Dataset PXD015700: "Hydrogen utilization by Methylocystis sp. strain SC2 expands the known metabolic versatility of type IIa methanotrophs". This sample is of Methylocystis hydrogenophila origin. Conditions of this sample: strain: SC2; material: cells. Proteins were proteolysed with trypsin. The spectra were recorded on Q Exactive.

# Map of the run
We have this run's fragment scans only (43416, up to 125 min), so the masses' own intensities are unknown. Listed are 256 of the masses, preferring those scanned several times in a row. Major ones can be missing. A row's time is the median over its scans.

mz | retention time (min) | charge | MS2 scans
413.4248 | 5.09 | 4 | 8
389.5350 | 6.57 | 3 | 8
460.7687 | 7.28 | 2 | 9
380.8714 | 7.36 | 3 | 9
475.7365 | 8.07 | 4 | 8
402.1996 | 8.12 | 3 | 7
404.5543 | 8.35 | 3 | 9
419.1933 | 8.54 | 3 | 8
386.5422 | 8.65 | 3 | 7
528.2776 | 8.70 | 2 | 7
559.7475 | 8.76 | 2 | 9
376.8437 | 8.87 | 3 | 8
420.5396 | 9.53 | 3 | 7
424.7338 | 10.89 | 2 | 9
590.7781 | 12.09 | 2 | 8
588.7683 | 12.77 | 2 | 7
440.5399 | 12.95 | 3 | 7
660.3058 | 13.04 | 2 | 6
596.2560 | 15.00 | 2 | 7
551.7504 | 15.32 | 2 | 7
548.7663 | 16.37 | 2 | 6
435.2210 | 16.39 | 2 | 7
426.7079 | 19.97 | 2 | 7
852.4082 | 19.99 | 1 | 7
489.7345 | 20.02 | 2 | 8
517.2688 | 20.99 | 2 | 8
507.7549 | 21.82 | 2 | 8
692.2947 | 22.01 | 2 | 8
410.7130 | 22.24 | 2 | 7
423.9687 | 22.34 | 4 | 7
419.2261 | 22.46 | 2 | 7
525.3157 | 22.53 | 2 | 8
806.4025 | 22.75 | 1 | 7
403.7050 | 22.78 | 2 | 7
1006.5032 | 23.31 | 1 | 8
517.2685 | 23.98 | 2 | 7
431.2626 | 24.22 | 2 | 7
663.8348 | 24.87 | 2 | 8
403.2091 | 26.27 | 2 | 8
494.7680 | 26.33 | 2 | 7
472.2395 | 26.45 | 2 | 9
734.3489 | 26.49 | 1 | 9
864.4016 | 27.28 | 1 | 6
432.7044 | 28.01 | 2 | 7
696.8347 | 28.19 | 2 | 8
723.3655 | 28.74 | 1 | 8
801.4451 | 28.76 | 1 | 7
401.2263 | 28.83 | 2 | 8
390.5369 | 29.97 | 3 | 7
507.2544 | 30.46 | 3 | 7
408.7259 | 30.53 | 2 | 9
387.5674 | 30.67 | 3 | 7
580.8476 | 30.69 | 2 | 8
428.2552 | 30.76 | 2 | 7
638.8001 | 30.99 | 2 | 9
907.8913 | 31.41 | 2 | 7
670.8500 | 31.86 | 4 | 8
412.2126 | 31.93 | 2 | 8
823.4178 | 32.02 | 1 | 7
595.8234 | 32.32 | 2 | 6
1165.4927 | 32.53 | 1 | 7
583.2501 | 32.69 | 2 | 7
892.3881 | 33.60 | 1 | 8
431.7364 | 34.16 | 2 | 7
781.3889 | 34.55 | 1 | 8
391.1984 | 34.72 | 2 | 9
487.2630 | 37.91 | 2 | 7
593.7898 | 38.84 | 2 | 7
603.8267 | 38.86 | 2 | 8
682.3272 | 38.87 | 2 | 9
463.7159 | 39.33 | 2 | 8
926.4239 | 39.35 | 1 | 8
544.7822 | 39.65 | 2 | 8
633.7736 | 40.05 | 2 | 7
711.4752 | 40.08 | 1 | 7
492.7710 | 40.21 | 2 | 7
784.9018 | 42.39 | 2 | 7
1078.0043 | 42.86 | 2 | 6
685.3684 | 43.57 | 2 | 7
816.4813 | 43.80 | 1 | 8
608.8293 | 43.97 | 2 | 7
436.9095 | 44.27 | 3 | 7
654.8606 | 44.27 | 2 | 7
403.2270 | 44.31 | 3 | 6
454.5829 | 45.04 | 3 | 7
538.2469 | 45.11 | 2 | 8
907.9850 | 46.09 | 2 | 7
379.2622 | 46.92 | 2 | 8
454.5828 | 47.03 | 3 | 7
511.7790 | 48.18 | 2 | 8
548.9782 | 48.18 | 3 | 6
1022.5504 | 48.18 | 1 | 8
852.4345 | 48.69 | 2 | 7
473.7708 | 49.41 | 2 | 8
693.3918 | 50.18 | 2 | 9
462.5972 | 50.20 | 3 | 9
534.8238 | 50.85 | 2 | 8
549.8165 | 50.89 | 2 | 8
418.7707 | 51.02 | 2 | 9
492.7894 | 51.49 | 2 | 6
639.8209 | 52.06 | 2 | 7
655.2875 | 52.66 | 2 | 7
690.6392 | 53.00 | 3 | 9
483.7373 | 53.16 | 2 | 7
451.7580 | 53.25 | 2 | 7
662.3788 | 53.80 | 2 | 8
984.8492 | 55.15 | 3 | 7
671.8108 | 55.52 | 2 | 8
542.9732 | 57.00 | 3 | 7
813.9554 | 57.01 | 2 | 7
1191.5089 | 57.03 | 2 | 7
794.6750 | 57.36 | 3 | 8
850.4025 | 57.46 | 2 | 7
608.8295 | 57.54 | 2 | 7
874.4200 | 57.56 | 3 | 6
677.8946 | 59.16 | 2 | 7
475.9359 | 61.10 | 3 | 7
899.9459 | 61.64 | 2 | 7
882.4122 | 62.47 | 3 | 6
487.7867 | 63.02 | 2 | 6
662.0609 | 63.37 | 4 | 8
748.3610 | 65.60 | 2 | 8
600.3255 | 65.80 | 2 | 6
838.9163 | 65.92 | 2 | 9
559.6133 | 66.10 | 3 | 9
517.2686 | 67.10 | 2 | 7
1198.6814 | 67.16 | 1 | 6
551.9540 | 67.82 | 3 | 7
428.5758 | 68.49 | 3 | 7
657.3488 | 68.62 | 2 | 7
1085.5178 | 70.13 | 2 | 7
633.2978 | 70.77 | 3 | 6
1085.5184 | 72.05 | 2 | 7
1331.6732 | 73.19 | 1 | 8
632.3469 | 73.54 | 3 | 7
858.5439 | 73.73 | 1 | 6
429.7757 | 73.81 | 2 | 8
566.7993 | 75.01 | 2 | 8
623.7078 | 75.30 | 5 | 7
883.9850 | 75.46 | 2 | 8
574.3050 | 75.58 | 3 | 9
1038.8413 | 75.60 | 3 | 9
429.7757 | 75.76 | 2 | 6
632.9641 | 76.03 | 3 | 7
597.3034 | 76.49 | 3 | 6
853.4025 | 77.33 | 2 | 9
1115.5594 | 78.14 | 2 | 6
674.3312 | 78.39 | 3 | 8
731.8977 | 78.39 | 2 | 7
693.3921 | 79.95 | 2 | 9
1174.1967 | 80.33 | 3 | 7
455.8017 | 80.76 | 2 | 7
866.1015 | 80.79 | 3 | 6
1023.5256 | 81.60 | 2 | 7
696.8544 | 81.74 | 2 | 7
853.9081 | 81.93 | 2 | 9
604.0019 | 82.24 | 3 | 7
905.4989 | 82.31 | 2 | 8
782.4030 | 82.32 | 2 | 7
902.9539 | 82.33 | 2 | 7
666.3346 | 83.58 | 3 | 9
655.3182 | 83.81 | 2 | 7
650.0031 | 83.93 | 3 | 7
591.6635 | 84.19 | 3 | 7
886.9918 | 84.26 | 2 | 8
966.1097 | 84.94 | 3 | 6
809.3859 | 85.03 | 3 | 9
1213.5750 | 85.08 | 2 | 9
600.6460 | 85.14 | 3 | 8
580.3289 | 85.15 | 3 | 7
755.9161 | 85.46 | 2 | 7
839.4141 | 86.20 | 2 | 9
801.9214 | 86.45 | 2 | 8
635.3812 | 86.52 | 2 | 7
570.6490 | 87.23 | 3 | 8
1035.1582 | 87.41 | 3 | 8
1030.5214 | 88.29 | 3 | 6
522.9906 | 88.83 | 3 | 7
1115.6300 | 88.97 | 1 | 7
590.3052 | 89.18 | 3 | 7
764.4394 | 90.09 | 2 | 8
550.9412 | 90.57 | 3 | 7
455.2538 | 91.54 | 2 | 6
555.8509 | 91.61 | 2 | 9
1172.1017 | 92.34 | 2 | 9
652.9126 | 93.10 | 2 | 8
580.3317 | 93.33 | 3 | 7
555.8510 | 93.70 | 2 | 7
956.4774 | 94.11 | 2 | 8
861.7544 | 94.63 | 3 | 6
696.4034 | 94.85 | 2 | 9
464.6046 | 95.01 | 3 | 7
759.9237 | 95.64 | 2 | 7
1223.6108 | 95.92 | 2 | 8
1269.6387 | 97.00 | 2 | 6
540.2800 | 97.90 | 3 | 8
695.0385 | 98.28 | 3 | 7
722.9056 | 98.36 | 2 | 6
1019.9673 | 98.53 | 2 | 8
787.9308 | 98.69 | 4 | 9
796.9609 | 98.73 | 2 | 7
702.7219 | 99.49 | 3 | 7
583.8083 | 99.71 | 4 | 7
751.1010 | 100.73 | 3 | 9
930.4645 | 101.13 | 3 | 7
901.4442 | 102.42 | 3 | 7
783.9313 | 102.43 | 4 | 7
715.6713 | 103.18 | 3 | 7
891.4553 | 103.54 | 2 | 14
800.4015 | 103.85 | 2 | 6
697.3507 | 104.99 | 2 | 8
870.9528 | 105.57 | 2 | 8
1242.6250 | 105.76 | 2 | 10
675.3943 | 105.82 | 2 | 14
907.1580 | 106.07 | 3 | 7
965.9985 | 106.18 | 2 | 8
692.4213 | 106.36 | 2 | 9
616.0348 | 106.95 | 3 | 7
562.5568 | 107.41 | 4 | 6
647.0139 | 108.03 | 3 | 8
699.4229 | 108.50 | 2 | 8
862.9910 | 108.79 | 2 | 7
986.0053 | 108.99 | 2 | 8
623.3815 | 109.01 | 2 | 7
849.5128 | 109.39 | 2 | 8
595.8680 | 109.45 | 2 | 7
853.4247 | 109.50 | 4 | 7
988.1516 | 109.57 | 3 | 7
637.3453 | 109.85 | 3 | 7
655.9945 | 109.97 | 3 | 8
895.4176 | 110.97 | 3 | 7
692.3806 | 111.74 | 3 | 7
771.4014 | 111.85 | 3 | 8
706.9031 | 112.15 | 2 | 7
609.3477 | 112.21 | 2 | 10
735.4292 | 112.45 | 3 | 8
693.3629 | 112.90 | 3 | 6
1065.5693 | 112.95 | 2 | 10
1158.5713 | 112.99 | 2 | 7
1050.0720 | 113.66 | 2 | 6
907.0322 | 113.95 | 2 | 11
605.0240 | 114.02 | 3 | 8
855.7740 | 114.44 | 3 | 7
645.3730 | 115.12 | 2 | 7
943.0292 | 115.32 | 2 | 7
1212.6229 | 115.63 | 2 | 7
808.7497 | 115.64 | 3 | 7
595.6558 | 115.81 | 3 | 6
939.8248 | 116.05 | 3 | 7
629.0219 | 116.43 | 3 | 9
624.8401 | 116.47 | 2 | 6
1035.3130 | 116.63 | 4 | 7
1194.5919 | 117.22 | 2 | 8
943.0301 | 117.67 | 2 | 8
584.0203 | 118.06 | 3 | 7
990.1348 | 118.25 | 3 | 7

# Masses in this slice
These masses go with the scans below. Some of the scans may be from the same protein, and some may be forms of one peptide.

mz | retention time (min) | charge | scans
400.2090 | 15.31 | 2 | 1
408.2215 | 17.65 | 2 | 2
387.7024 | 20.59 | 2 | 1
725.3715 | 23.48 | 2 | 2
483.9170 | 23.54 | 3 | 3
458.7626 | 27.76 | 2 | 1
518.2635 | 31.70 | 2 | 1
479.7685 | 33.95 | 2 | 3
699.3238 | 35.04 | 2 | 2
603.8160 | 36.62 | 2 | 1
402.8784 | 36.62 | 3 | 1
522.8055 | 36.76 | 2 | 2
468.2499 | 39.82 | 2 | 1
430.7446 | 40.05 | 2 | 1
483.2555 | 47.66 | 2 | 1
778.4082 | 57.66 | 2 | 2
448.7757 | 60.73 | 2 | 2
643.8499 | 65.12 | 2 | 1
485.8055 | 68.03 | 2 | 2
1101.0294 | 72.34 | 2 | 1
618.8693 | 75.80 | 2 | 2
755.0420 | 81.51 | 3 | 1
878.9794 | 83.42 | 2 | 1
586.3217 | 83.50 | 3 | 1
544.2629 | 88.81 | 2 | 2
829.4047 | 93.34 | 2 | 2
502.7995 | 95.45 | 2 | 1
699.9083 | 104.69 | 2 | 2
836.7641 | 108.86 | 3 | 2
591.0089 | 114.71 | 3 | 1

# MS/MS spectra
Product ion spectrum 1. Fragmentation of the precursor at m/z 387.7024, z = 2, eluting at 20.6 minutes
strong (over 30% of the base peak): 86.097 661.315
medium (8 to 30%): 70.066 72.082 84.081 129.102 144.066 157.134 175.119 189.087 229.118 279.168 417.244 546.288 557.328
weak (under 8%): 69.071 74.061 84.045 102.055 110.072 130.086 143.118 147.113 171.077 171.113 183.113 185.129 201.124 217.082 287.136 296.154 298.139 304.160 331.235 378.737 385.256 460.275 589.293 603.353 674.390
Peak identities: 147.11 y_1+ +K, 417.24 y_4+ +NGV, 546.29 y_5+ +E, 661.32 y_6+ +D, 229.12 b_2+ +LD, 129.10 y_1-H2O+, 130.09 y_1-NH3+, 201.12 a_2+, 72.08 imm(V), 84.05 imm(E-H2O), 84.08 imm(K-NH3), 86.10 imm(L/I), 102.06 imm(E)
Peptide candidates:
1) LDENGVK	favoured
Protein: Cytosine-specific methyltransferase (F7D13_17825, A0ABX6EQD3, Methylocystis rosea), if the peptide is right

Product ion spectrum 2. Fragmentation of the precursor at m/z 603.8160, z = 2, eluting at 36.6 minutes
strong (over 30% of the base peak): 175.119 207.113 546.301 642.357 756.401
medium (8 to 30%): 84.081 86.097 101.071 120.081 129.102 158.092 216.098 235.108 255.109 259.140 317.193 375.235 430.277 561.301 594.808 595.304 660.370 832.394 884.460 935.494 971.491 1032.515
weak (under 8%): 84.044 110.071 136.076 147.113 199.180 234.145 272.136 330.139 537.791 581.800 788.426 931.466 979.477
Peak identities: 175.12 y_1+ +R, 375.24 y_3+ +VT, 561.30 y_5+ +GE, 660.37 y_6+ +V, 788.43 y_7+ +Q, 935.49 y_8+ +F, 546.30 y_9++ +R, 272.14 b_2+ +DR, 832.39 b_7+, 931.47 b_8+ +V, 1032.52 b_9+ +T, 158.09 y_1-NH3+, 259.14 y_2-NH3+, 642.36 y_6-H2O+, 537.79 y_9-NH3++, 255.11 b_2-NH3+, 594.81 precursor-H2O++, 595.30 precursor-NH3++, 84.04 imm(E-H2O), 101.07 imm(Q), 120.08 imm(F)
Peptide candidates:
1) DRFQVGEVTR	secure
Protein: TolC family outer membrane protein (F7D13_00015, A0ABX6ECQ0, Methylocystis rosea)
Probably co-isolated: SFSQNPDLAAR, charge 2, m/z 603.30; its peaks: 235.11 b_2+, 317.19 y_3+, 430.28 y_4+, 756.40 y_7+, 884.46 y_8+, 971.49 y_9+

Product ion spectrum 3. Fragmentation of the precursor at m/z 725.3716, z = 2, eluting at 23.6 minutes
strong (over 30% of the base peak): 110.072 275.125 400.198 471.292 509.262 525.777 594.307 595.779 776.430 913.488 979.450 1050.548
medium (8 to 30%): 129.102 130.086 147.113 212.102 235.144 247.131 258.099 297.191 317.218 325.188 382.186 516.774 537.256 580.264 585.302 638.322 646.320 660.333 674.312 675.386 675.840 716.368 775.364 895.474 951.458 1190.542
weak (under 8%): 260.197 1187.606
Peak identities: 147.11 y_1+ +K, 260.20 y_2+ +I, 317.22 y_3+ +G, 471.29 y_5+ +PG, 675.39 y_7+ +GF, 776.43 y_8+ +T, 913.49 y_9+ +H, 1050.55 y_10+ +H, 525.78 y_10++, 1187.61 y_11+ +H, 594.31 y_11++, 675.84 y_12++ +Y, 400.20 b_3+ +VYH, 537.26 b_4+ +H, 674.31 b_5+ +H, 775.36 b_6+ +T, 979.45 b_8+ +GF, 1190.54 b_11+ +PGG, 595.78 b_11++, 129.10 y_1-H2O+, 130.09 y_1-NH3+, 895.47 y_9-H2O+, 516.77 y_10-H2O++, 585.30 y_11-H2O++, 382.19 b_3-H2O+, 235.14 a_2+, 509.26 a_4+, 646.32 a_5+, 951.46 a_8+, 716.37 precursor-H2O++, 212.10 internal-PGG, 247.13 internal-HH-CO, 275.13 internal-HH, 325.19 internal-PGGI, 110.07 imm(H)
Peptide candidates:
1) VYHHHTGFPGGIK	secure
Protein: Large ribosomal subunit protein uL13 (rplM, A0A3G8M262, Methylocystis rosea)

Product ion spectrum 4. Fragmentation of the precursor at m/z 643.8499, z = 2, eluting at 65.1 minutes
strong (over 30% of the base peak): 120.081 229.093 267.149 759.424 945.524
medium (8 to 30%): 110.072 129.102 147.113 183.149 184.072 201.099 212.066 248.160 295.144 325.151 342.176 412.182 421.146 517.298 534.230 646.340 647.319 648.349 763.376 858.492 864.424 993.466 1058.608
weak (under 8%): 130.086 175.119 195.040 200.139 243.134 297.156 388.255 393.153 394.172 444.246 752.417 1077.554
Peak identities: 147.11 y_1+ +K, 388.26 y_3+ +QL, 517.30 y_4+ +E, 646.34 y_5+ +E, 759.42 y_6+ +L, 858.49 y_7+ +V, 945.52 y_8+ +S, 1058.61 y_9+ +I, 229.09 b_2+ +NN, 342.18 b_3+ +I, 129.10 y_1-H2O+, 130.09 y_1-NH3+, 212.07 b_2-NH3+, 325.15 b_3-NH3+, 412.18 b_4-NH3+, 201.10 a_2+, 243.13 internal-LE
Peptide candidates:
1) NNISVLEEQLK	secure
Protein: TolC family outer membrane protein (F7D13_00015, A0ABX6ECQ0, Methylocystis rosea)

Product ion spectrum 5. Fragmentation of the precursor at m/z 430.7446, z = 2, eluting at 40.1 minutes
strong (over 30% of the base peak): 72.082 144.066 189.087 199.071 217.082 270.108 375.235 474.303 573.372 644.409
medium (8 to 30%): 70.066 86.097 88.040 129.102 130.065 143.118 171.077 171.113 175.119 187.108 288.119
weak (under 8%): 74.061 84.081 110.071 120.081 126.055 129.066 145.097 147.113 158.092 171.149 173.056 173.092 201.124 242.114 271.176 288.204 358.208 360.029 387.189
Peak identities: 175.12 y_1+ +R, 288.20 y_2+ +L, 375.24 y_3+ +S, 474.30 y_4+ +V, 573.37 y_5+ +V, 644.41 y_6+ +A, 217.08 b_2+ +DT, 288.12 b_3+ +A, 387.19 b_4+ +V, 158.09 y_1-NH3+, 271.18 y_2-NH3+, 358.21 y_3-NH3+, 199.07 b_2-H2O+, 270.11 b_3-H2O+, 88.04 a_1+, 189.09 a_2+, 143.12 internal-AV-CO, 145.10 internal-TA-CO, 171.11 internal-AV, 173.09 internal-TA, 187.11 internal-VS, 201.12 internal-SL, 72.08 imm(V), 74.06 imm(T), 86.10 imm(L/I)
Peptide candidates:
1) DTAVVSLR	secure
Protein: TolC family outer membrane protein (F7D13_00015, A0ABX6ECQ0, Methylocystis rosea)

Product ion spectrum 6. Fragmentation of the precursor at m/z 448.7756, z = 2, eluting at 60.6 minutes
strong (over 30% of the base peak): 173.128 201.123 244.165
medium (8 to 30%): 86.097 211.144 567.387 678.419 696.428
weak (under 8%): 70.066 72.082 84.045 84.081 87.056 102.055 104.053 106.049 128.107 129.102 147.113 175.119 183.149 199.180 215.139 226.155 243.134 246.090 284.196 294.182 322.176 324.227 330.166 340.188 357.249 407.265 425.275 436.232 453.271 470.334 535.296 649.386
Peak identities: 147.11 y_1+ +K, 244.17 y_2+ +P, 357.25 y_3+ +L, 470.33 y_4+ +L, 567.39 y_5+ +P, 284.20 y_5++, 696.43 y_6+ +E, 201.12 b_2+ +SL, 330.17 b_3+ +E, 129.10 y_1-H2O+, 226.16 y_2-H2O+, 678.42 y_6-H2O+, 173.13 a_2+, 183.15 internal-PL-CO, 211.14 internal-PL, 215.14 internal-LE-CO, 243.13 internal-LE, 322.18 internal-LEP-H2O, 324.23 internal-PLL, 340.19 internal-LEP, 453.27 internal-LEPL, 70.07 imm(P), 84.05 imm(E-H2O), 84.08 imm(K-NH3), 86.10 imm(L/I), 102.06 imm(E)
Peptide candidates:
1) SLEPLLPK	secure
Protein: TolC family outer membrane protein (F7D13_00015, A0ABX6ECQ0, Methylocystis rosea)

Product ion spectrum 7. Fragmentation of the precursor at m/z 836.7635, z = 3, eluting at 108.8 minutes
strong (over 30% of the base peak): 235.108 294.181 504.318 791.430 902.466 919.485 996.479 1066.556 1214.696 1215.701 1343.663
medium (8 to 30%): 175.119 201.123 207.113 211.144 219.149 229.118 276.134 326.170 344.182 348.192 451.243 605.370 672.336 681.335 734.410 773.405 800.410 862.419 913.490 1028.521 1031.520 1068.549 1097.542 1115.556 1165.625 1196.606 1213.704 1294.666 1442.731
Peak identities: 294.18 y_2+ +FK, 504.32 y_4+ +PI, 605.37 y_5+ +T, 734.41 y_6+ +E, 791.43 y_7+ +G, 919.49 y_8+ +Q, 1066.56 y_9+ +F, 1165.63 y_10+ +V, 1294.67 y_11+ +E, 235.11 b_2+ +AY, 348.19 b_3+ +L, 800.41 b_7+, 913.49 b_8+ +I, 1028.52 b_9+ +D, 1115.56 b_10+ +S, 1343.66 b_12+ +VE, 672.34 b_12++, 1442.73 b_13+ +V, 902.47 y_8-NH3+, 451.24 y_8-H2O++, 1097.54 b_10-H2O+, 1196.61 b_11-H2O+, 207.11 a_2+, 201.12 internal-ID-CO, 211.14 internal-LP, 229.12 internal-ID, 276.13 internal-FQ, 681.34 internal-PAHFID
Peptide candidates:
1) AYLPAHFIDSVEVFQGETPIFK	secure
Protein: Quinoprotein dehydrogenase-associated SoxYZ-like carrier (F7D13_10870, A0ABX6EM22, Methylocystis rosea)

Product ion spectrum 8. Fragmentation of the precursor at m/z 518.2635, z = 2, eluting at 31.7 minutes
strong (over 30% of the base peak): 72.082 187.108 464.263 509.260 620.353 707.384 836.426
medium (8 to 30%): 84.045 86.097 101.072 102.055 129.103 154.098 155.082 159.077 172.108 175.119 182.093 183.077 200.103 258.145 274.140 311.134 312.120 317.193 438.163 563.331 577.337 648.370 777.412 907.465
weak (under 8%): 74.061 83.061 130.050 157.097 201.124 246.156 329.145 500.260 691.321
Peak identities: 175.12 y_1+ +R, 246.16 y_2+ +A, 317.19 y_3+ +A, 464.26 y_4+ +F, 563.33 y_5+ +V, 620.35 y_6+ +G, 707.38 y_7+ +S, 836.43 y_8+ +E, 907.47 y_9+ +A, 200.10 b_2+ +QA, 329.15 b_3+ +E, 182.09 b_2-H2O+, 183.08 b_2-NH3+, 311.13 b_3-H2O+, 312.12 b_3-NH3+, 101.07 a_1+, 172.11 a_2+, 509.26 precursor-H2O++, 129.10 internal-GV-CO, 157.10 internal-GV, 72.08 imm(V), 84.05 imm(E-H2O), 102.06 imm(E)
Peptide candidates:
1) QAESGVFAAR	secure
Protein: TolC family outer membrane protein (F7D13_00015, A0ABX6ECQ0, Methylocystis rosea)

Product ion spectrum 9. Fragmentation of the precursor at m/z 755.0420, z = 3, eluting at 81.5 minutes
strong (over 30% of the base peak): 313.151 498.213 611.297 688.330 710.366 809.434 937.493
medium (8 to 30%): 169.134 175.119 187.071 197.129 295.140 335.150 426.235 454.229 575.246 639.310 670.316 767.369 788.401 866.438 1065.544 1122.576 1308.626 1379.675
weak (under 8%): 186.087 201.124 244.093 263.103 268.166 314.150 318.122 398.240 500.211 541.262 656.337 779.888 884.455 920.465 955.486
Peak identities: none
Peptide candidates: unidentified

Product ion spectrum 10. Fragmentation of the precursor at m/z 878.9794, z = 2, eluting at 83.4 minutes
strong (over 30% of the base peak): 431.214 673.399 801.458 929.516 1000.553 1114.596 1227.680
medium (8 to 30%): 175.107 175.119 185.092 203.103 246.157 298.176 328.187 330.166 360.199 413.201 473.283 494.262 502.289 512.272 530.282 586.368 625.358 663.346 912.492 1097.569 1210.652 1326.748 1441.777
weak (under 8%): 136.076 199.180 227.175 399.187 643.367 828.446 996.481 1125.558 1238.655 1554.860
Peak identities: 175.12 y_1+ +R, 246.16 y_2+ +A, 360.20 y_3+ +N, 473.28 y_4+ +L, 586.37 y_5+ +L, 673.40 y_6+ +S, 801.46 y_7+ +Q, 929.52 y_8+ +Q, 1000.55 y_9+ +A, 1114.60 y_10+ +N, 1227.68 y_11+ +L, 1326.75 y_12+ +V, 1441.78 y_13+ +D, 1554.86 y_14+ +L, 203.10 b_2+ +TT, 431.21 b_4+ +LD, 530.28 b_5+ +V, 643.37 b_6+ +L, 828.45 b_8+ +NA, 912.49 y_8-NH3+, 1097.57 y_10-NH3+, 1210.65 y_11-NH3+, 185.09 b_2-H2O+, 298.18 b_3-H2O+, 413.20 b_4-H2O+, 512.27 b_5-H2O+, 625.36 b_6-H2O+, 175.11 a_2+, 502.29 a_5+, 199.18 internal-LL-CO, 227.18 internal-LL, 328.19 internal-LDV, 330.17 internal-TLD
Peptide candidates:
1) TTLDVLNAQQSLLNAR	secure
Protein: TolC family outer membrane protein (F7D13_00015, A0ABX6ECQ0, Methylocystis rosea)

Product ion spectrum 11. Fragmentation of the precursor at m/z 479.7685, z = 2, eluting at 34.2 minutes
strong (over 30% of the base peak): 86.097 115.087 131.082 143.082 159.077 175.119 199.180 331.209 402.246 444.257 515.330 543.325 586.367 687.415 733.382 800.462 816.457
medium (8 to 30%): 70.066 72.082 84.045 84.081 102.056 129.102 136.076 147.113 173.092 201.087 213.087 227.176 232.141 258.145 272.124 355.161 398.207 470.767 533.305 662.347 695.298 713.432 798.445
Peak identities: 175.12 y_1+ +R, 331.21 y_3+ +GV, 402.25 y_4+ +A, 515.33 y_5+ +L, 586.37 y_6+ +A, 687.42 y_7+ +T, 816.46 y_8+ +E, 143.08 b_2+ +AA, 272.12 b_3+ +E, 798.45 y_8-H2O+, 355.16 b_4-H2O+, 115.09 a_2+, 470.77 precursor-H2O++, 173.09 internal-TA, 201.09 internal-AE, 72.08 imm(V), 84.05 imm(E-H2O), 86.10 imm(L/I), 102.06 imm(E)
Peptide candidates:
1) AAETALAGVR	secure
Protein: TolC family outer membrane protein (F7D13_00015, A0ABX6ECQ0, Methylocystis rosea)

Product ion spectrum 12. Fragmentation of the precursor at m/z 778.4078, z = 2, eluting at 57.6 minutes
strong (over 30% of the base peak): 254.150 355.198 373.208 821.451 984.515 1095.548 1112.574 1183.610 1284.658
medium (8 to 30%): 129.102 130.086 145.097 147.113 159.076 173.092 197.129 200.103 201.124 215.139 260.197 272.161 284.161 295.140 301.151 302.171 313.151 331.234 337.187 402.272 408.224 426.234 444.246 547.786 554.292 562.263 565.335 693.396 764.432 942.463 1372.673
Peak identities: 147.11 y_1+ +K, 260.20 y_2+ +I, 331.23 y_3+ +A, 402.27 y_4+ +A, 565.34 y_5+ +Y, 693.40 y_6+ +Q, 764.43 y_7+ +A, 821.45 y_8+ +G, 984.52 y_9+ +Y, 1112.57 y_10+ +Q, 1183.61 y_11+ +A, 1284.66 y_12+ +T, 159.08 b_2+ +AS, 272.16 b_3+ +I, 373.21 b_4+ +T, 444.25 b_5+ +A, 129.10 y_1-H2O+, 130.09 y_1-NH3+, 1095.55 y_10-NH3+, 254.15 b_3-H2O+, 355.20 b_4-H2O+, 426.23 b_5-H2O+, 554.29 b_6-H2O+, 145.10 internal-TA-CO, 173.09 internal-TA, 197.13 internal-IT-H2O, 200.10 internal-AQ, 201.12 internal-SI, 215.14 internal-IT, 284.16 internal-SIT-H2O, 301.15 internal-TAQ, 302.17 internal-SIT
Peptide candidates:
1) ASITAQYGAQYAAIK	secure
Protein: TolC family outer membrane protein (F7D13_00015, A0ABX6ECQ0, Methylocystis rosea)

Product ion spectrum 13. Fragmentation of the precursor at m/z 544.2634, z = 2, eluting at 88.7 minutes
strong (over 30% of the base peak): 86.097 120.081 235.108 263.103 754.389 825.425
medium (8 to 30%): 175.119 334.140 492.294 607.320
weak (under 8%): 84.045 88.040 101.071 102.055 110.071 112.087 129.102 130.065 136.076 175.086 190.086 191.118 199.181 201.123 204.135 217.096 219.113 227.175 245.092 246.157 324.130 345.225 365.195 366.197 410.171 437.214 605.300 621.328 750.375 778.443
Peak identities: 175.12 y_1+ +R, 246.16 y_2+ +A, 345.23 y_3+ +V, 492.29 y_4+ +F, 607.32 y_5+ +D, 754.39 y_6+ +F, 825.43 y_7+ +A, 263.10 b_2+ +DF, 334.14 b_3+ +A, 245.09 b_2-H2O+, 88.04 a_1+, 235.11 a_2+, 191.12 internal-FA-CO, 219.11 internal-FA, 410.17 internal-FDF, 112.09 imm(R-NH3), 120.08 imm(F)
Peptide candidates:
1) DFAFDFVAR	secure
Protein: Polyketide cyclase (F7D13_06450, A0ABX6EGF9, Methylocystis rosea)

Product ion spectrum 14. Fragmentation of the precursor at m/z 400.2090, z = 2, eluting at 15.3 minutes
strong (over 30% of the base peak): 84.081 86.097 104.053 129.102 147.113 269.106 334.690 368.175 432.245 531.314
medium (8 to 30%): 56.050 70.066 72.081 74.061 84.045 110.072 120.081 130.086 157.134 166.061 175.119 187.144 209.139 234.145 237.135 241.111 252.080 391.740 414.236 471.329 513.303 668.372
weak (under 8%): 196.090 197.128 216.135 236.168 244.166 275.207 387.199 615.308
Peak identities: none
Peptide candidates: unidentified

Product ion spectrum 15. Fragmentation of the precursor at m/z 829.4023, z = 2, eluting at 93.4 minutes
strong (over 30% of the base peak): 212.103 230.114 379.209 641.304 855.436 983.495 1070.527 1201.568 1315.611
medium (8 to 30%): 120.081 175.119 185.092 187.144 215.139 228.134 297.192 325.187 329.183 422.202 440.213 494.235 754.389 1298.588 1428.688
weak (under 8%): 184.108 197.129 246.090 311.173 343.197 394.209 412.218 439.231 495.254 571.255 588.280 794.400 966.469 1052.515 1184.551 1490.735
Peak identities: 175.12 y_1+ +R, 379.21 y_3+ +GF, 494.24 y_4+ +D, 641.30 y_5+ +F, 754.39 y_6+ +L, 855.44 y_7+ +T, 983.50 y_8+ +Q, 1070.53 y_9+ +S, 1201.57 y_10+ +M, 1315.61 y_11+ +N, 1428.69 y_12+ +L, 230.11 b_3+ +GAT, 343.20 b_4+ +L, 588.28 b_6+ +NM, 966.47 y_8-NH3+, 1052.52 y_9-H2O+, 1184.55 y_10-NH3+, 1298.59 y_11-NH3+, 212.10 b_3-H2O+, 325.19 b_4-H2O+, 439.23 b_5-H2O+, 440.21 b_5-NH3+, 571.26 b_6-NH3+, 187.14 internal-TL-CO, 197.13 internal-TL-H2O, 215.14 internal-TL, 228.13 internal-LN, 246.09 internal-NM, 311.17 internal-TLN-H2O, 329.18 internal-TLN, 120.08 imm(F)
Peptide candidates:
1) GATLNMSQTLFDGFR	secure
Protein: TolC family outer membrane protein (F7D13_00015, A0ABX6ECQ0, Methylocystis rosea)

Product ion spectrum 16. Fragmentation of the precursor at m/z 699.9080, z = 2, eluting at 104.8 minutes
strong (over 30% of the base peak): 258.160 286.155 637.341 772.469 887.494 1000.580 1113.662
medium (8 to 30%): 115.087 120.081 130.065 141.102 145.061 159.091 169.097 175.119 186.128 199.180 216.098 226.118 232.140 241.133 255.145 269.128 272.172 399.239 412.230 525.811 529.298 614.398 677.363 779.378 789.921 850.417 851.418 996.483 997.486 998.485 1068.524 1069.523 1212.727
Peak identities: 175.12 y_1+ +R, 232.14 y_2+ +G, 614.40 y_6+, 772.47 y_8+ +AS, 887.49 y_9+ +D, 1000.58 y_10+ +I, 1113.66 y_11+ +L, 1212.73 y_12+ +V, 286.16 b_2+ +WV, 399.24 b_3+ +L, 258.16 a_2+, 145.06 internal-SG, 216.10 internal-ASG, 159.09 imm(W)
Peptide candidates:
1) WVLIDASGLIVGR	secure
Protein: Large ribosomal subunit protein uL13 (rplM, A0A3G8M262, Methylocystis rosea)

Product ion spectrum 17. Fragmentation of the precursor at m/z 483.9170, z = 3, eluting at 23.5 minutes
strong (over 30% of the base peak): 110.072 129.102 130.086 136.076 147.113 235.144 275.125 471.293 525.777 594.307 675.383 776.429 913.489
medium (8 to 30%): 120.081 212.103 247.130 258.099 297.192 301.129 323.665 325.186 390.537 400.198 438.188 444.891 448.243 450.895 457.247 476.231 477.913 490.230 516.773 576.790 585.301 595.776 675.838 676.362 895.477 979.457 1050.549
The same neutral mass as scan 3, in a different charge state and at about the same time. Recurring here: that scan's y_5+, y_7+, y_8+, y_9+, y_10+, y_10++, y_11++ and y_12++.
Peak identities: 147.11 y_1+ +K, 471.29 y_5+, 675.38 y_7+ +GF, 776.43 y_8+ +T, 913.49 y_9+ +H, 457.25 y_9++, 1050.55 y_10+ +H, 525.78 y_10++, 594.31 y_11++ +H, 675.84 y_12++ +Y, 450.90 y_12+++, 400.20 b_3+ +VYH, 979.46 b_8+, 490.23 b_8++, 595.78 b_11++ +PGG, 129.10 y_1-H2O+, 130.09 y_1-NH3+, 895.48 y_9-H2O+, 448.24 y_9-H2O++, 516.77 y_10-H2O++, 585.30 y_11-H2O++, 235.14 a_2+, 477.91 precursor-H2O+++, 212.10 internal-PGG, 247.13 internal-HH-CO, 275.13 internal-HH, 301.13 internal-YH, 325.19 internal-PGGI, 438.19 internal-YHH, 110.07 imm(H), 120.08 imm(F), 136.08 imm(Y)
Peptide candidates:
1) VYHHHTGFPGGIK	secure
Protein: Large ribosomal subunit protein uL13 (rplM, A0A3G8M262, Methylocystis rosea)

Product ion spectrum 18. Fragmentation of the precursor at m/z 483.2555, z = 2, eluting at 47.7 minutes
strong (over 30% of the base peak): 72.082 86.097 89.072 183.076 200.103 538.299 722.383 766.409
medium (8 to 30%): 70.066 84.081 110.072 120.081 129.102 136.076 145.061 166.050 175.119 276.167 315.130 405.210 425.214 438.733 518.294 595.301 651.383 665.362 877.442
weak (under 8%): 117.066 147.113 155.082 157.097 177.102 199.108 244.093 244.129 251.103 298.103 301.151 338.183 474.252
Peak identities: 175.12 y_1+ +R, 276.17 y_2+ +T, 405.21 y_3+ +E, 518.29 y_4+ +I, 665.36 y_5+ +F, 722.38 y_6+ +G, 145.06 b_2+ +SG, 244.13 b_3+ +V, 301.15 b_4+ +G, 117.07 a_2+, 474.25 precursor-H2O++, 129.10 internal-GV-CO, 157.10 internal-GV, 72.08 imm(V), 86.10 imm(L/I), 120.08 imm(F)
Peptide candidates:
1) SGVGFIETR	secure
Protein: Quinoprotein dehydrogenase-associated SoxYZ-like carrier (F7D13_10870, A0ABX6EM22, Methylocystis rosea)
Probably co-isolated: AQDLLSYR, charge 2, m/z 483.26; its peaks: 200.10 b_2+, 315.13 b_3+, 338.18 y_2+, 425.21 y_3+, 538.30 y_4+, 651.38 y_5+, 766.41 y_6+

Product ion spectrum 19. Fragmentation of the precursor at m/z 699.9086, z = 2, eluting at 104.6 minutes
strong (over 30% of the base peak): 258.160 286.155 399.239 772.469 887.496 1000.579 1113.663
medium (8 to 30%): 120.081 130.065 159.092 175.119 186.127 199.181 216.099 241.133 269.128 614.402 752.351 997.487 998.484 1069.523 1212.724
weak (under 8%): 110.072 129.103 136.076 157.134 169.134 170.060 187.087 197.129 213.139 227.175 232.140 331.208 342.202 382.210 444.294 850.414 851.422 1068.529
Same precursor as scan 16 and at about the same time. Recurring here: that scan's y_1+, y_2+, y_6+, y_8+, y_9+, y_10+, y_11+ and y_12+.
Peak identities: 175.12 y_1+ +R, 232.14 y_2+ +G, 331.21 y_3+ +V, 444.29 y_4+ +I, 614.40 y_6+ +GL, 772.47 y_8+ +AS, 887.50 y_9+ +D, 1000.58 y_10+ +I, 1113.66 y_11+ +L, 1212.72 y_12+ +V, 286.16 b_2+ +WV, 399.24 b_3+ +L, 258.16 a_2+, 199.18 internal-LI-CO, 216.10 internal-ASG, 227.18 internal-LI, 342.20 internal-LID, 159.09 imm(W)
Peptide candidates:
1) WVLIDASGLIVGR	secure
Protein: Large ribosomal subunit protein uL13 (rplM, A0A3G8M262, Methylocystis rosea)

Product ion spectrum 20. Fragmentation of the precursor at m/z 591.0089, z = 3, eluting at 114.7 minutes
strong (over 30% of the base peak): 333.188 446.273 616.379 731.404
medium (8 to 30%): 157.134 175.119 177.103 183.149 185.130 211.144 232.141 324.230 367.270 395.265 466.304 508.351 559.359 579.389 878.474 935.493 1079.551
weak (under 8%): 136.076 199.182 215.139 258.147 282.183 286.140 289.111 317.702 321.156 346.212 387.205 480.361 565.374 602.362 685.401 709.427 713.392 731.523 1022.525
Peak identities: 175.12 y_1+ +R, 232.14 y_2+ +G, 333.19 y_3+ +T, 446.27 y_4+ +L, 559.36 y_5+ +L, 616.38 y_6+ +G, 731.40 y_7+ +D, 878.47 y_8+ +F, 935.49 y_9+ +G, 1022.53 y_10+ +S, 1079.55 y_11+ +G, 185.13 b_2+ +IA, 282.18 b_3+ +P, 395.27 b_4+ +I, 508.35 b_5+ +L, 579.39 b_6+ +A, 713.39 y_7-H2O+, 157.13 a_2+, 367.27 a_4+, 183.15 internal-PI-CO, 211.14 internal-PI, 215.14 internal-LT, 258.15 internal-LGS, 286.14 internal-DGL, 324.23 internal-PIL, 565.37 internal-PILALG
Peptide candidates:
1) IAPILALGSGFDGLLTGR	secure
Protein: ABC transporter ATP-binding protein (F7D13_14410, A0ABX6EK23, Methylocystis rosea)

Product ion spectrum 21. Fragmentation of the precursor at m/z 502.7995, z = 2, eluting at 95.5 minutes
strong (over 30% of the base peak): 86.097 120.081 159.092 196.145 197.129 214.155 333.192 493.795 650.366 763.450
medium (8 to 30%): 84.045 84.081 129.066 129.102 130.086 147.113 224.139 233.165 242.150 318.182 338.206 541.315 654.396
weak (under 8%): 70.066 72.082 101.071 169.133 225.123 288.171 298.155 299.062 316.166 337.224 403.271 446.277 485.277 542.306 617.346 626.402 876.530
Peak identities: 147.11 y_1+ +K, 333.19 y_2+ +W, 446.28 y_3+ +L, 650.37 y_5+ +FG, 763.45 y_6+ +L, 876.53 y_7+ +I, 242.15 b_2+ +QI, 129.10 y_1-H2O+, 130.09 y_1-NH3+, 316.17 y_2-NH3+, 224.14 b_2-H2O+, 225.12 b_2-NH3+, 337.22 b_3-H2O+, 338.21 b_3-NH3+, 485.28 b_4-NH3+, 541.32 b_5-H2O+, 654.40 b_6-H2O+, 101.07 a_1+, 214.16 a_2+, 493.80 precursor-H2O++, 318.18 internal-LFG, 84.05 imm(Q-NH3), 84.08 imm(K-NH3), 86.10 imm(L/I), 120.08 imm(F), 159.09 imm(W)
Peptide candidates:
1) QILFGLWK	secure
Protein: ABC transporter ATP-binding protein (F7D13_14410, A0ABX6EK23, Methylocystis rosea)

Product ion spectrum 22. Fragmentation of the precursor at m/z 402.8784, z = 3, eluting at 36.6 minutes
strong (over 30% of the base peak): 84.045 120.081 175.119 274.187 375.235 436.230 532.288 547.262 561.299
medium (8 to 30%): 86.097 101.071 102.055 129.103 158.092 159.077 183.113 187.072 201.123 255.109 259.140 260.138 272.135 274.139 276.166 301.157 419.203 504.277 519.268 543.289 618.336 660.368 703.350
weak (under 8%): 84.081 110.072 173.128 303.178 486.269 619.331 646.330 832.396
Same neutral mass as scan 2, at another charge and at about the same time. The peaks in common include that scan's b_2+, b_7+, y_1+, y_3+, y_5+ and y_6+.
Peak identities: 175.12 y_1+ +R, 276.17 y_2+ +T, 375.24 y_3+ +V, 504.28 y_4+ +E, 561.30 y_5+ +G, 660.37 y_6+ +V, 272.14 b_2+ +DR, 419.20 b_3+ +F, 547.26 b_4+ +Q, 646.33 b_5+ +V, 703.35 b_6+ +G, 832.40 b_7+ +E, 158.09 y_1-NH3+, 259.14 y_2-NH3+, 486.27 y_4-H2O+, 543.29 y_5-H2O+, 255.11 b_2-NH3+, 519.27 a_4+, 618.34 a_5+, 159.08 internal-GE-CO, 173.13 internal-VT-CO, 183.11 internal-VT-H2O, 187.07 internal-GE, 201.12 internal-VT, 84.05 imm(E-H2O), 101.07 imm(Q), 102.06 imm(E), 120.08 imm(F)
Peptide candidates:
1) DRFQVGEVTR	secure
Protein: TolC family outer membrane protein (F7D13_00015, A0ABX6ECQ0, Methylocystis rosea)

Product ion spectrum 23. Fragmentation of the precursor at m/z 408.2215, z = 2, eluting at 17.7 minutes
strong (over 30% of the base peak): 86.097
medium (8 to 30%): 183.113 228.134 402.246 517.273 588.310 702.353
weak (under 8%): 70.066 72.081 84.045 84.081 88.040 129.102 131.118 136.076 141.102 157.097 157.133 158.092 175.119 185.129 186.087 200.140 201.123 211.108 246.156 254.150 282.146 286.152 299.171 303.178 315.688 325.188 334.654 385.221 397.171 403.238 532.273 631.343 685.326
Peak identities: 175.12 y_1+ +R, 303.18 y_2+ +Q, 402.25 y_3+ +V, 517.27 y_4+ +D, 588.31 y_5+ +A, 702.35 y_6+ +N, 228.13 b_2+ +LN, 299.17 b_3+ +A, 158.09 y_1-NH3+, 286.15 y_2-NH3+, 385.22 y_3-NH3+, 685.33 y_6-NH3+, 211.11 b_2-NH3+, 282.15 b_3-NH3+, 397.17 b_4-NH3+, 200.14 a_2+, 186.09 internal-NA, 72.08 imm(V), 84.05 imm(Q-NH3), 86.10 imm(L/I), 88.04 imm(D)
Peptide candidates:
1) LNADVQR	secure
Protein: TolC family outer membrane protein (F7D13_00015, A0ABX6ECQ0, Methylocystis rosea)

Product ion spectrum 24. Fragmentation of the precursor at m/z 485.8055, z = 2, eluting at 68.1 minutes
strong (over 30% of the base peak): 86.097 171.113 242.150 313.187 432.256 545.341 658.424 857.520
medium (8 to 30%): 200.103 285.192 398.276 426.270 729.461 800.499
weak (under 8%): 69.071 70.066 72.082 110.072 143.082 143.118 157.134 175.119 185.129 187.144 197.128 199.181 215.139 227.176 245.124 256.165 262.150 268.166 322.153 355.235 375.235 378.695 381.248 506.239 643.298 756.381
Peak identities: 175.12 y_1+ +R, 262.15 y_2+ +S, 375.24 y_3+ +L, 432.26 y_4+ +G, 545.34 y_5+ +L, 658.42 y_6+ +I, 729.46 y_7+ +A, 800.50 y_8+ +A, 857.52 y_9+ +G, 171.11 b_2+ +IG, 242.15 b_3+ +A, 313.19 b_4+ +A, 426.27 b_5+ +I, 245.12 y_2-NH3+, 143.12 a_2+, 285.19 a_4+, 398.28 a_5+, 143.08 internal-AA, 157.13 internal-AI-CO, 185.13 internal-AI, 199.18 internal-IL-CO, 200.10 internal-GAA, 227.18 internal-IL, 256.17 internal-AAI, 355.24 internal-AILG, 86.10 imm(L/I)
Peptide candidates:
1) IGAAILGLSR	secure
Protein: ABC transporter ATP-binding protein (F7D13_14410, A0ABX6EK23, Methylocystis rosea)

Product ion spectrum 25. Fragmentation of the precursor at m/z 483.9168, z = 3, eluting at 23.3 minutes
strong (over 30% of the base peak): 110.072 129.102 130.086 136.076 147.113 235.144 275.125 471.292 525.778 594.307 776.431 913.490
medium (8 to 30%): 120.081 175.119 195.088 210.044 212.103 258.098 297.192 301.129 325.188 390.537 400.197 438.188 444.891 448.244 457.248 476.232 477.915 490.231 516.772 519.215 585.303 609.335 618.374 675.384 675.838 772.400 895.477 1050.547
Same neutral mass as scan 3, at another charge and at about the same time. The peaks in common include that scan's y_5+, y_7+, y_8+, y_9+, y_10+, y_10++, y_11++ and y_12++.
Peak identities: 147.11 y_1+ +K, 471.29 y_5+, 675.38 y_7+ +GF, 776.43 y_8+ +T, 913.49 y_9+ +H, 457.25 y_9++, 1050.55 y_10+ +H, 525.78 y_10++, 594.31 y_11++ +H, 675.84 y_12++ +Y, 400.20 b_3+ +VYH, 490.23 b_8++, 129.10 y_1-H2O+, 130.09 y_1-NH3+, 895.48 y_9-H2O+, 448.24 y_9-H2O++, 516.77 y_10-H2O++, 585.30 y_11-H2O++, 235.14 a_2+, 477.92 precursor-H2O+++, 212.10 internal-PGG, 275.13 internal-HH, 301.13 internal-YH, 325.19 internal-PGGI, 438.19 internal-YHH, 110.07 imm(H), 120.08 imm(F), 136.08 imm(Y)
Peptide candidates:
1) VYHHHTGFPGGIK	secure
Protein: Large ribosomal subunit protein uL13 (rplM, A0A3G8M262, Methylocystis rosea)

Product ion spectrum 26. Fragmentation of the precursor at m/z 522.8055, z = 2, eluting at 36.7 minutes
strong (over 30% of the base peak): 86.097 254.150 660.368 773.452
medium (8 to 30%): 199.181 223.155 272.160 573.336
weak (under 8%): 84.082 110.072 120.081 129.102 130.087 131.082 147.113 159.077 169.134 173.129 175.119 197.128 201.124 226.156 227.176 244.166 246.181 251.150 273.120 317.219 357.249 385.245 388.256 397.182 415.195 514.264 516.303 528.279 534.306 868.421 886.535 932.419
Peak identities: 147.11 y_1+ +K, 246.18 y_2+ +V, 317.22 y_3+ +A, 388.26 y_4+ +A, 573.34 y_6+ +GQ, 660.37 y_7+ +S, 773.45 y_8+ +I, 886.54 y_9+ +I, 159.08 b_2+ +AS, 272.16 b_3+ +I, 385.25 b_4+ +I, 129.10 y_1-H2O+, 130.09 y_1-NH3+, 254.15 b_3-H2O+, 131.08 a_2+, 244.17 a_3+, 357.25 a_4+, 173.13 internal-SI-CO, 199.18 internal-II-CO, 201.12 internal-SI, 227.18 internal-II, 273.12 internal-SGQ, 84.08 imm(K-NH3), 86.10 imm(L/I)
Peptide candidates:
1) ASIISGQAAVK	secure
Protein: TolC family outer membrane protein (F7D13_00015, A0ABX6ECQ0, Methylocystis rosea)

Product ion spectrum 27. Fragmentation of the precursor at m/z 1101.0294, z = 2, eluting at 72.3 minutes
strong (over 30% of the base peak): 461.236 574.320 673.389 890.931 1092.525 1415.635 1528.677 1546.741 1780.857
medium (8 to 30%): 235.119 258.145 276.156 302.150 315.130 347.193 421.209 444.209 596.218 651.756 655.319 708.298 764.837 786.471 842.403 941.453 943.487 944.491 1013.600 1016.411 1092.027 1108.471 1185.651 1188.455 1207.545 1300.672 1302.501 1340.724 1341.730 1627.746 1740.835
Peak identities: 276.16 y_2+ +EK, 347.19 y_3+ +A, 461.24 y_4+ +N, 574.32 y_5+ +I, 673.39 y_6+ +V, 786.47 y_7+ +I, 1013.60 y_9+ +NI, 1185.65 y_11+ +GD, 1300.67 y_12+ +D, 1546.74 y_14+ +MD, 842.40 y_15++ +H, 1780.86 y_16+ +P, 890.93 y_16++, 941.45 y_17++ +T, 421.21 b_4+, 655.32 b_6+ +PH, 1016.41 b_9+ +MDD, 1188.46 b_11+ +GD, 1302.50 b_12+ +N, 651.76 b_12++, 708.30 b_13++ +I, 1528.68 b_14+ +I, 764.84 b_14++, 1627.75 b_15+ +V, 1740.84 b_16+ +I, 258.15 y_2-H2O+, 444.21 y_4-NH3+, 302.15 b_3-H2O+, 1092.03 precursor-H2O++, 1092.53 precursor-NH3++, 235.12 internal-PH, 315.13 internal-NAE, 596.22 internal-PHMDD
Peptide candidates:
1) ATFTPHMDDGDNIIVINAEK	secure
Protein: Large ribosomal subunit protein uL13 (rplM, A0A3G8M262, Methylocystis rosea)

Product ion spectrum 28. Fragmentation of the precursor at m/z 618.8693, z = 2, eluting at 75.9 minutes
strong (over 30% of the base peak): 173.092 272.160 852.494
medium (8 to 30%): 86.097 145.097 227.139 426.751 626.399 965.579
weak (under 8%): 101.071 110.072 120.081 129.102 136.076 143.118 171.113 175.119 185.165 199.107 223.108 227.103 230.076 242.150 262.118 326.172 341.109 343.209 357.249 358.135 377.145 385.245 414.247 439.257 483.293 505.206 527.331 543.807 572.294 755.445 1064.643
Peak identities: none
Peptide candidates: no confident match

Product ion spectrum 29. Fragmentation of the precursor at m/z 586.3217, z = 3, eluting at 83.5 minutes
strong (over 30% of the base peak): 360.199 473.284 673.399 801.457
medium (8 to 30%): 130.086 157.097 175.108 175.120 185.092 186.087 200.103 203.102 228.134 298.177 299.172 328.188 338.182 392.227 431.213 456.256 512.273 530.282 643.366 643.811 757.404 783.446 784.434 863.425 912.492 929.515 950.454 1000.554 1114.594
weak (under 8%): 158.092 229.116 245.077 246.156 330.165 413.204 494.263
The same neutral mass as scan 10, in a different charge state and at about the same time. Shared peaks include scan 10's y_2+, y_3+, y_4+, y_6+, y_7+, y_8+, y_9+ and y_10+.
Peak identities: 175.12 y_1+ +R, 246.16 y_2+ +A, 360.20 y_3+ +N, 473.28 y_4+ +L, 673.40 y_6+ +SL, 801.46 y_7+ +Q, 929.52 y_8+ +Q, 1000.55 y_9+ +A, 1114.59 y_10+ +N, 203.10 b_2+ +TT, 431.21 b_4+ +LD, 530.28 b_5+ +V, 643.37 b_6+ +L, 757.40 b_7+ +N, 158.09 y_1-NH3+, 456.26 y_4-NH3+, 783.45 y_7-H2O+, 784.43 y_7-NH3+, 392.23 y_7-H2O++, 912.49 y_8-NH3+, 185.09 b_2-H2O+, 298.18 b_3-H2O+, 413.20 b_4-H2O+, 512.27 b_5-H2O+, 175.11 a_2+, 186.09 internal-NA, 200.10 internal-AQ, 228.13 internal-LN, 229.12 internal-LD, 299.17 internal-LNA, 328.19 internal-LDV, 330.17 internal-TLD
Peptide candidates:
1) TTLDVLNAQQSLLNAR	secure
Protein: TolC family outer membrane protein (F7D13_00015, A0ABX6ECQ0, Methylocystis rosea)

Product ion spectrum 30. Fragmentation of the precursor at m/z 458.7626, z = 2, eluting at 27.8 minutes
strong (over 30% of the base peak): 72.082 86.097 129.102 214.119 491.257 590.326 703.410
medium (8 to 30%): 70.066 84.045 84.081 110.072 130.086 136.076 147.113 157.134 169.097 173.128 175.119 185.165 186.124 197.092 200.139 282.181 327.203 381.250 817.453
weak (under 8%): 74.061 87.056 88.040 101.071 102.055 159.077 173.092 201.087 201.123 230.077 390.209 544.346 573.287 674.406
Peak identities: 175.12 y_1+ +R, 390.21 y_3+ +SQ, 491.26 y_4+ +T, 590.33 y_5+ +V, 703.41 y_6+ +L, 817.45 y_7+ +N, 214.12 b_2+ +VN, 327.20 b_3+ +L, 197.09 b_2-NH3+, 186.12 a_2+, 173.13 internal-VT-CO, 201.12 internal-VT, 72.08 imm(V), 74.06 imm(T), 84.05 imm(Q-NH3), 86.10 imm(L/I), 87.06 imm(N), 101.07 imm(Q)
Peptide candidates:
1) VNLVTSQR	secure
Protein: TolC family outer membrane protein (F7D13_00015, A0ABX6ECQ0, Methylocystis rosea)

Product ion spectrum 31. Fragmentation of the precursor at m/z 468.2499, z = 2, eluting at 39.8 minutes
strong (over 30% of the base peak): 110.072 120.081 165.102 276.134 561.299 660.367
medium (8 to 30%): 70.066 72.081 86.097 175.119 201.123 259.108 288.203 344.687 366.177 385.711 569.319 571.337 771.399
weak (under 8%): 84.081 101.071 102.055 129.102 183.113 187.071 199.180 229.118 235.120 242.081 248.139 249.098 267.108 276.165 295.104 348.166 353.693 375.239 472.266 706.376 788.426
Relative to scan 22, the neutral mass is about 271.13 Da lighter. Shared peaks include scan 22's y_1+, y_2+, y_3+, y_5+ and y_6+. Shifted by that mass: that scan's b_4+ to 276.13 (b_2+ here).
Peak identities: 175.12 y_1+ +R, 276.17 y_2+ +T, 375.24 y_3+ +V, 561.30 y_5+ +GE, 660.37 y_6+ +V, 788.43 y_7+ +Q, 276.13 b_2+ +FQ, 771.40 y_7-NH3+, 385.71 y_7-H2O++, 259.11 b_2-NH3+, 248.14 a_2+, 183.11 internal-VT-H2O, 187.07 internal-GE, 201.12 internal-VT, 229.12 internal-EV, 72.08 imm(V), 101.07 imm(Q), 102.06 imm(E), 120.08 imm(F)
Peptide candidates:
1) FQVGEVTR	secure
Protein: TolC family outer membrane protein (F7D13_00015, A0ABX6ECQ0, Methylocystis rosea)

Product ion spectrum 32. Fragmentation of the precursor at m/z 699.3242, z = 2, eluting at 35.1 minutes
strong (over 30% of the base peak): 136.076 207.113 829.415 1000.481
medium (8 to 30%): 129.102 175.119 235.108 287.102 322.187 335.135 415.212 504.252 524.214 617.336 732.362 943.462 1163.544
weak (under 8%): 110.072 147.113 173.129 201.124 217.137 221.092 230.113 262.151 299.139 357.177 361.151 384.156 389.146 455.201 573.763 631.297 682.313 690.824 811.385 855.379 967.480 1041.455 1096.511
Peak identities: 175.12 y_1+ +R, 262.15 y_2+ +S, 504.25 y_4+ +NQ, 617.34 y_5+ +L, 732.36 y_6+ +D, 829.42 y_7+ +P, 415.21 y_7++, 943.46 y_8+ +N, 1000.48 y_9+ +G, 1163.54 y_10+ +Y, 235.11 b_2+ +AY, 573.76 y_10-NH3++, 207.11 a_2+, 221.09 internal-YG, 335.14 internal-YGN, 384.16 internal-YYG, 136.08 imm(Y)
Peptide candidates:
1) AYYGNPDLNQSR	secure
Protein: TolC family outer membrane protein (F7D13_00015, A0ABX6ECQ0, Methylocystis rosea)

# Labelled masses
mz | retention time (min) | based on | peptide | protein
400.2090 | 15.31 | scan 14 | unlabelled | -
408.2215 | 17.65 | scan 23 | LNADVQR | TolC family outer membrane protein (A0ABX6ECQ0)
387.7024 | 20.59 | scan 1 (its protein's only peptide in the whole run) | LDENGVK (uncertain) | Cytosine-specific methyltransferase (A0ABX6EQD3), if the peptide is right (rests on one peptide)
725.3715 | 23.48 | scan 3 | VYHHHTGFPGGIK | rplM
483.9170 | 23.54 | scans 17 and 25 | VYHHHTGFPGGIK | rplM
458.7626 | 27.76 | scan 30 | VNLVTSQR | TolC family outer membrane protein (A0ABX6ECQ0)
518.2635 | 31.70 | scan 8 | QAESGVFAAR | TolC family outer membrane protein (A0ABX6ECQ0)
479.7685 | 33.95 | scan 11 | AAETALAGVR | TolC family outer membrane protein (A0ABX6ECQ0)
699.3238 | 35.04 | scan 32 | AYYGNPDLNQSR | TolC family outer membrane protein (A0ABX6ECQ0)
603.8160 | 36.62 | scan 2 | DRFQVGEVTR | TolC family outer membrane protein (A0ABX6ECQ0)
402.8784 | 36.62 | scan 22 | DRFQVGEVTR | TolC family outer membrane protein (A0ABX6ECQ0)
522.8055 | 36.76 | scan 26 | ASIISGQAAVK | TolC family outer membrane protein (A0ABX6ECQ0)
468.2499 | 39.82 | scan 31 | FQVGEVTR | TolC family outer membrane protein (A0ABX6ECQ0)
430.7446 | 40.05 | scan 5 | DTAVVSLR | TolC family outer membrane protein (A0ABX6ECQ0)
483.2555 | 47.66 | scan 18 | SGVGFIETR | Quinoprotein dehydrogenase-associated SoxYZ-like carrier (A0ABX6EM22)
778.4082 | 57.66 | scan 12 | ASITAQYGAQYAAIK | TolC family outer membrane protein (A0ABX6ECQ0)
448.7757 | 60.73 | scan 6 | SLEPLLPK | TolC family outer membrane protein (A0ABX6ECQ0)
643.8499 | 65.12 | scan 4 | NNISVLEEQLK | TolC family outer membrane protein (A0ABX6ECQ0)
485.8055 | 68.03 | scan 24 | IGAAILGLSR | ABC transporter ATP-binding protein (A0ABX6EK23)
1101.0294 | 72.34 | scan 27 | ATFTPHMDDGDNIIVINAEK | rplM
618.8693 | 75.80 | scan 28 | unlabelled | -
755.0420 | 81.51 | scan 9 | unlabelled | -
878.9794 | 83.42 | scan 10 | TTLDVLNAQQSLLNAR | TolC family outer membrane protein (A0ABX6ECQ0)
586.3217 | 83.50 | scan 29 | TTLDVLNAQQSLLNAR | TolC family outer membrane protein (A0ABX6ECQ0)
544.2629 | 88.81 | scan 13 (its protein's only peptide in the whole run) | DFAFDFVAR | Polyketide cyclase (A0ABX6EGF9) (rests on one peptide)
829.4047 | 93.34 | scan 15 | GATLNMSQTLFDGFR | TolC family outer membrane protein (A0ABX6ECQ0)
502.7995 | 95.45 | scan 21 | QILFGLWK | ABC transporter ATP-binding protein (A0ABX6EK23)
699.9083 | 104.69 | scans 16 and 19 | WVLIDASGLIVGR | rplM
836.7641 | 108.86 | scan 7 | AYLPAHFIDSVEVFQGETPIFK | Quinoprotein dehydrogenase-associated SoxYZ-like carrier (A0ABX6EM22)
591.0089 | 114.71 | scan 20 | IAPILALGSGFDGLLTGR | ABC transporter ATP-binding protein (A0ABX6EK23)

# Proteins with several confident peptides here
- Scans 2, 4, 5, 6, 8, 10, 11, 12, 15, 22, 23, 26, 29, 30, 31 and 32: 14 peptides of TolC family outer membrane protein (F7D13_00015, A0ABX6ECQ0, Methylocystis rosea). These scans cover residues 48-59, 80-94, 125-139, 146-155, 179-186, 188-198, 202-211, 258-265, 362-368, 387-407 and 416-439 of its 489 residues.
- Scans 3, 16, 17, 19, 25 and 27: 3 peptides of Large ribosomal subunit protein uL13 (rplM, A0A3G8M262, Methylocystis rosea). These scans cover residues 17-29, 44-63 and 75-87 of its 156 residues.
- Scans 7 and 18: 2 peptides of Quinoprotein dehydrogenase-associated SoxYZ-like carrier (F7D13_10870, A0ABX6EM22, Methylocystis rosea). These scans cover residues 102-110 and 196-217 of its 264 residues.
- Scans 20, 21 and 24: 3 peptides of ABC transporter ATP-binding protein (F7D13_14410, A0ABX6EK23, Methylocystis rosea). These scans cover residues 28-35, 91-108 and 113-122 of its 253 residues.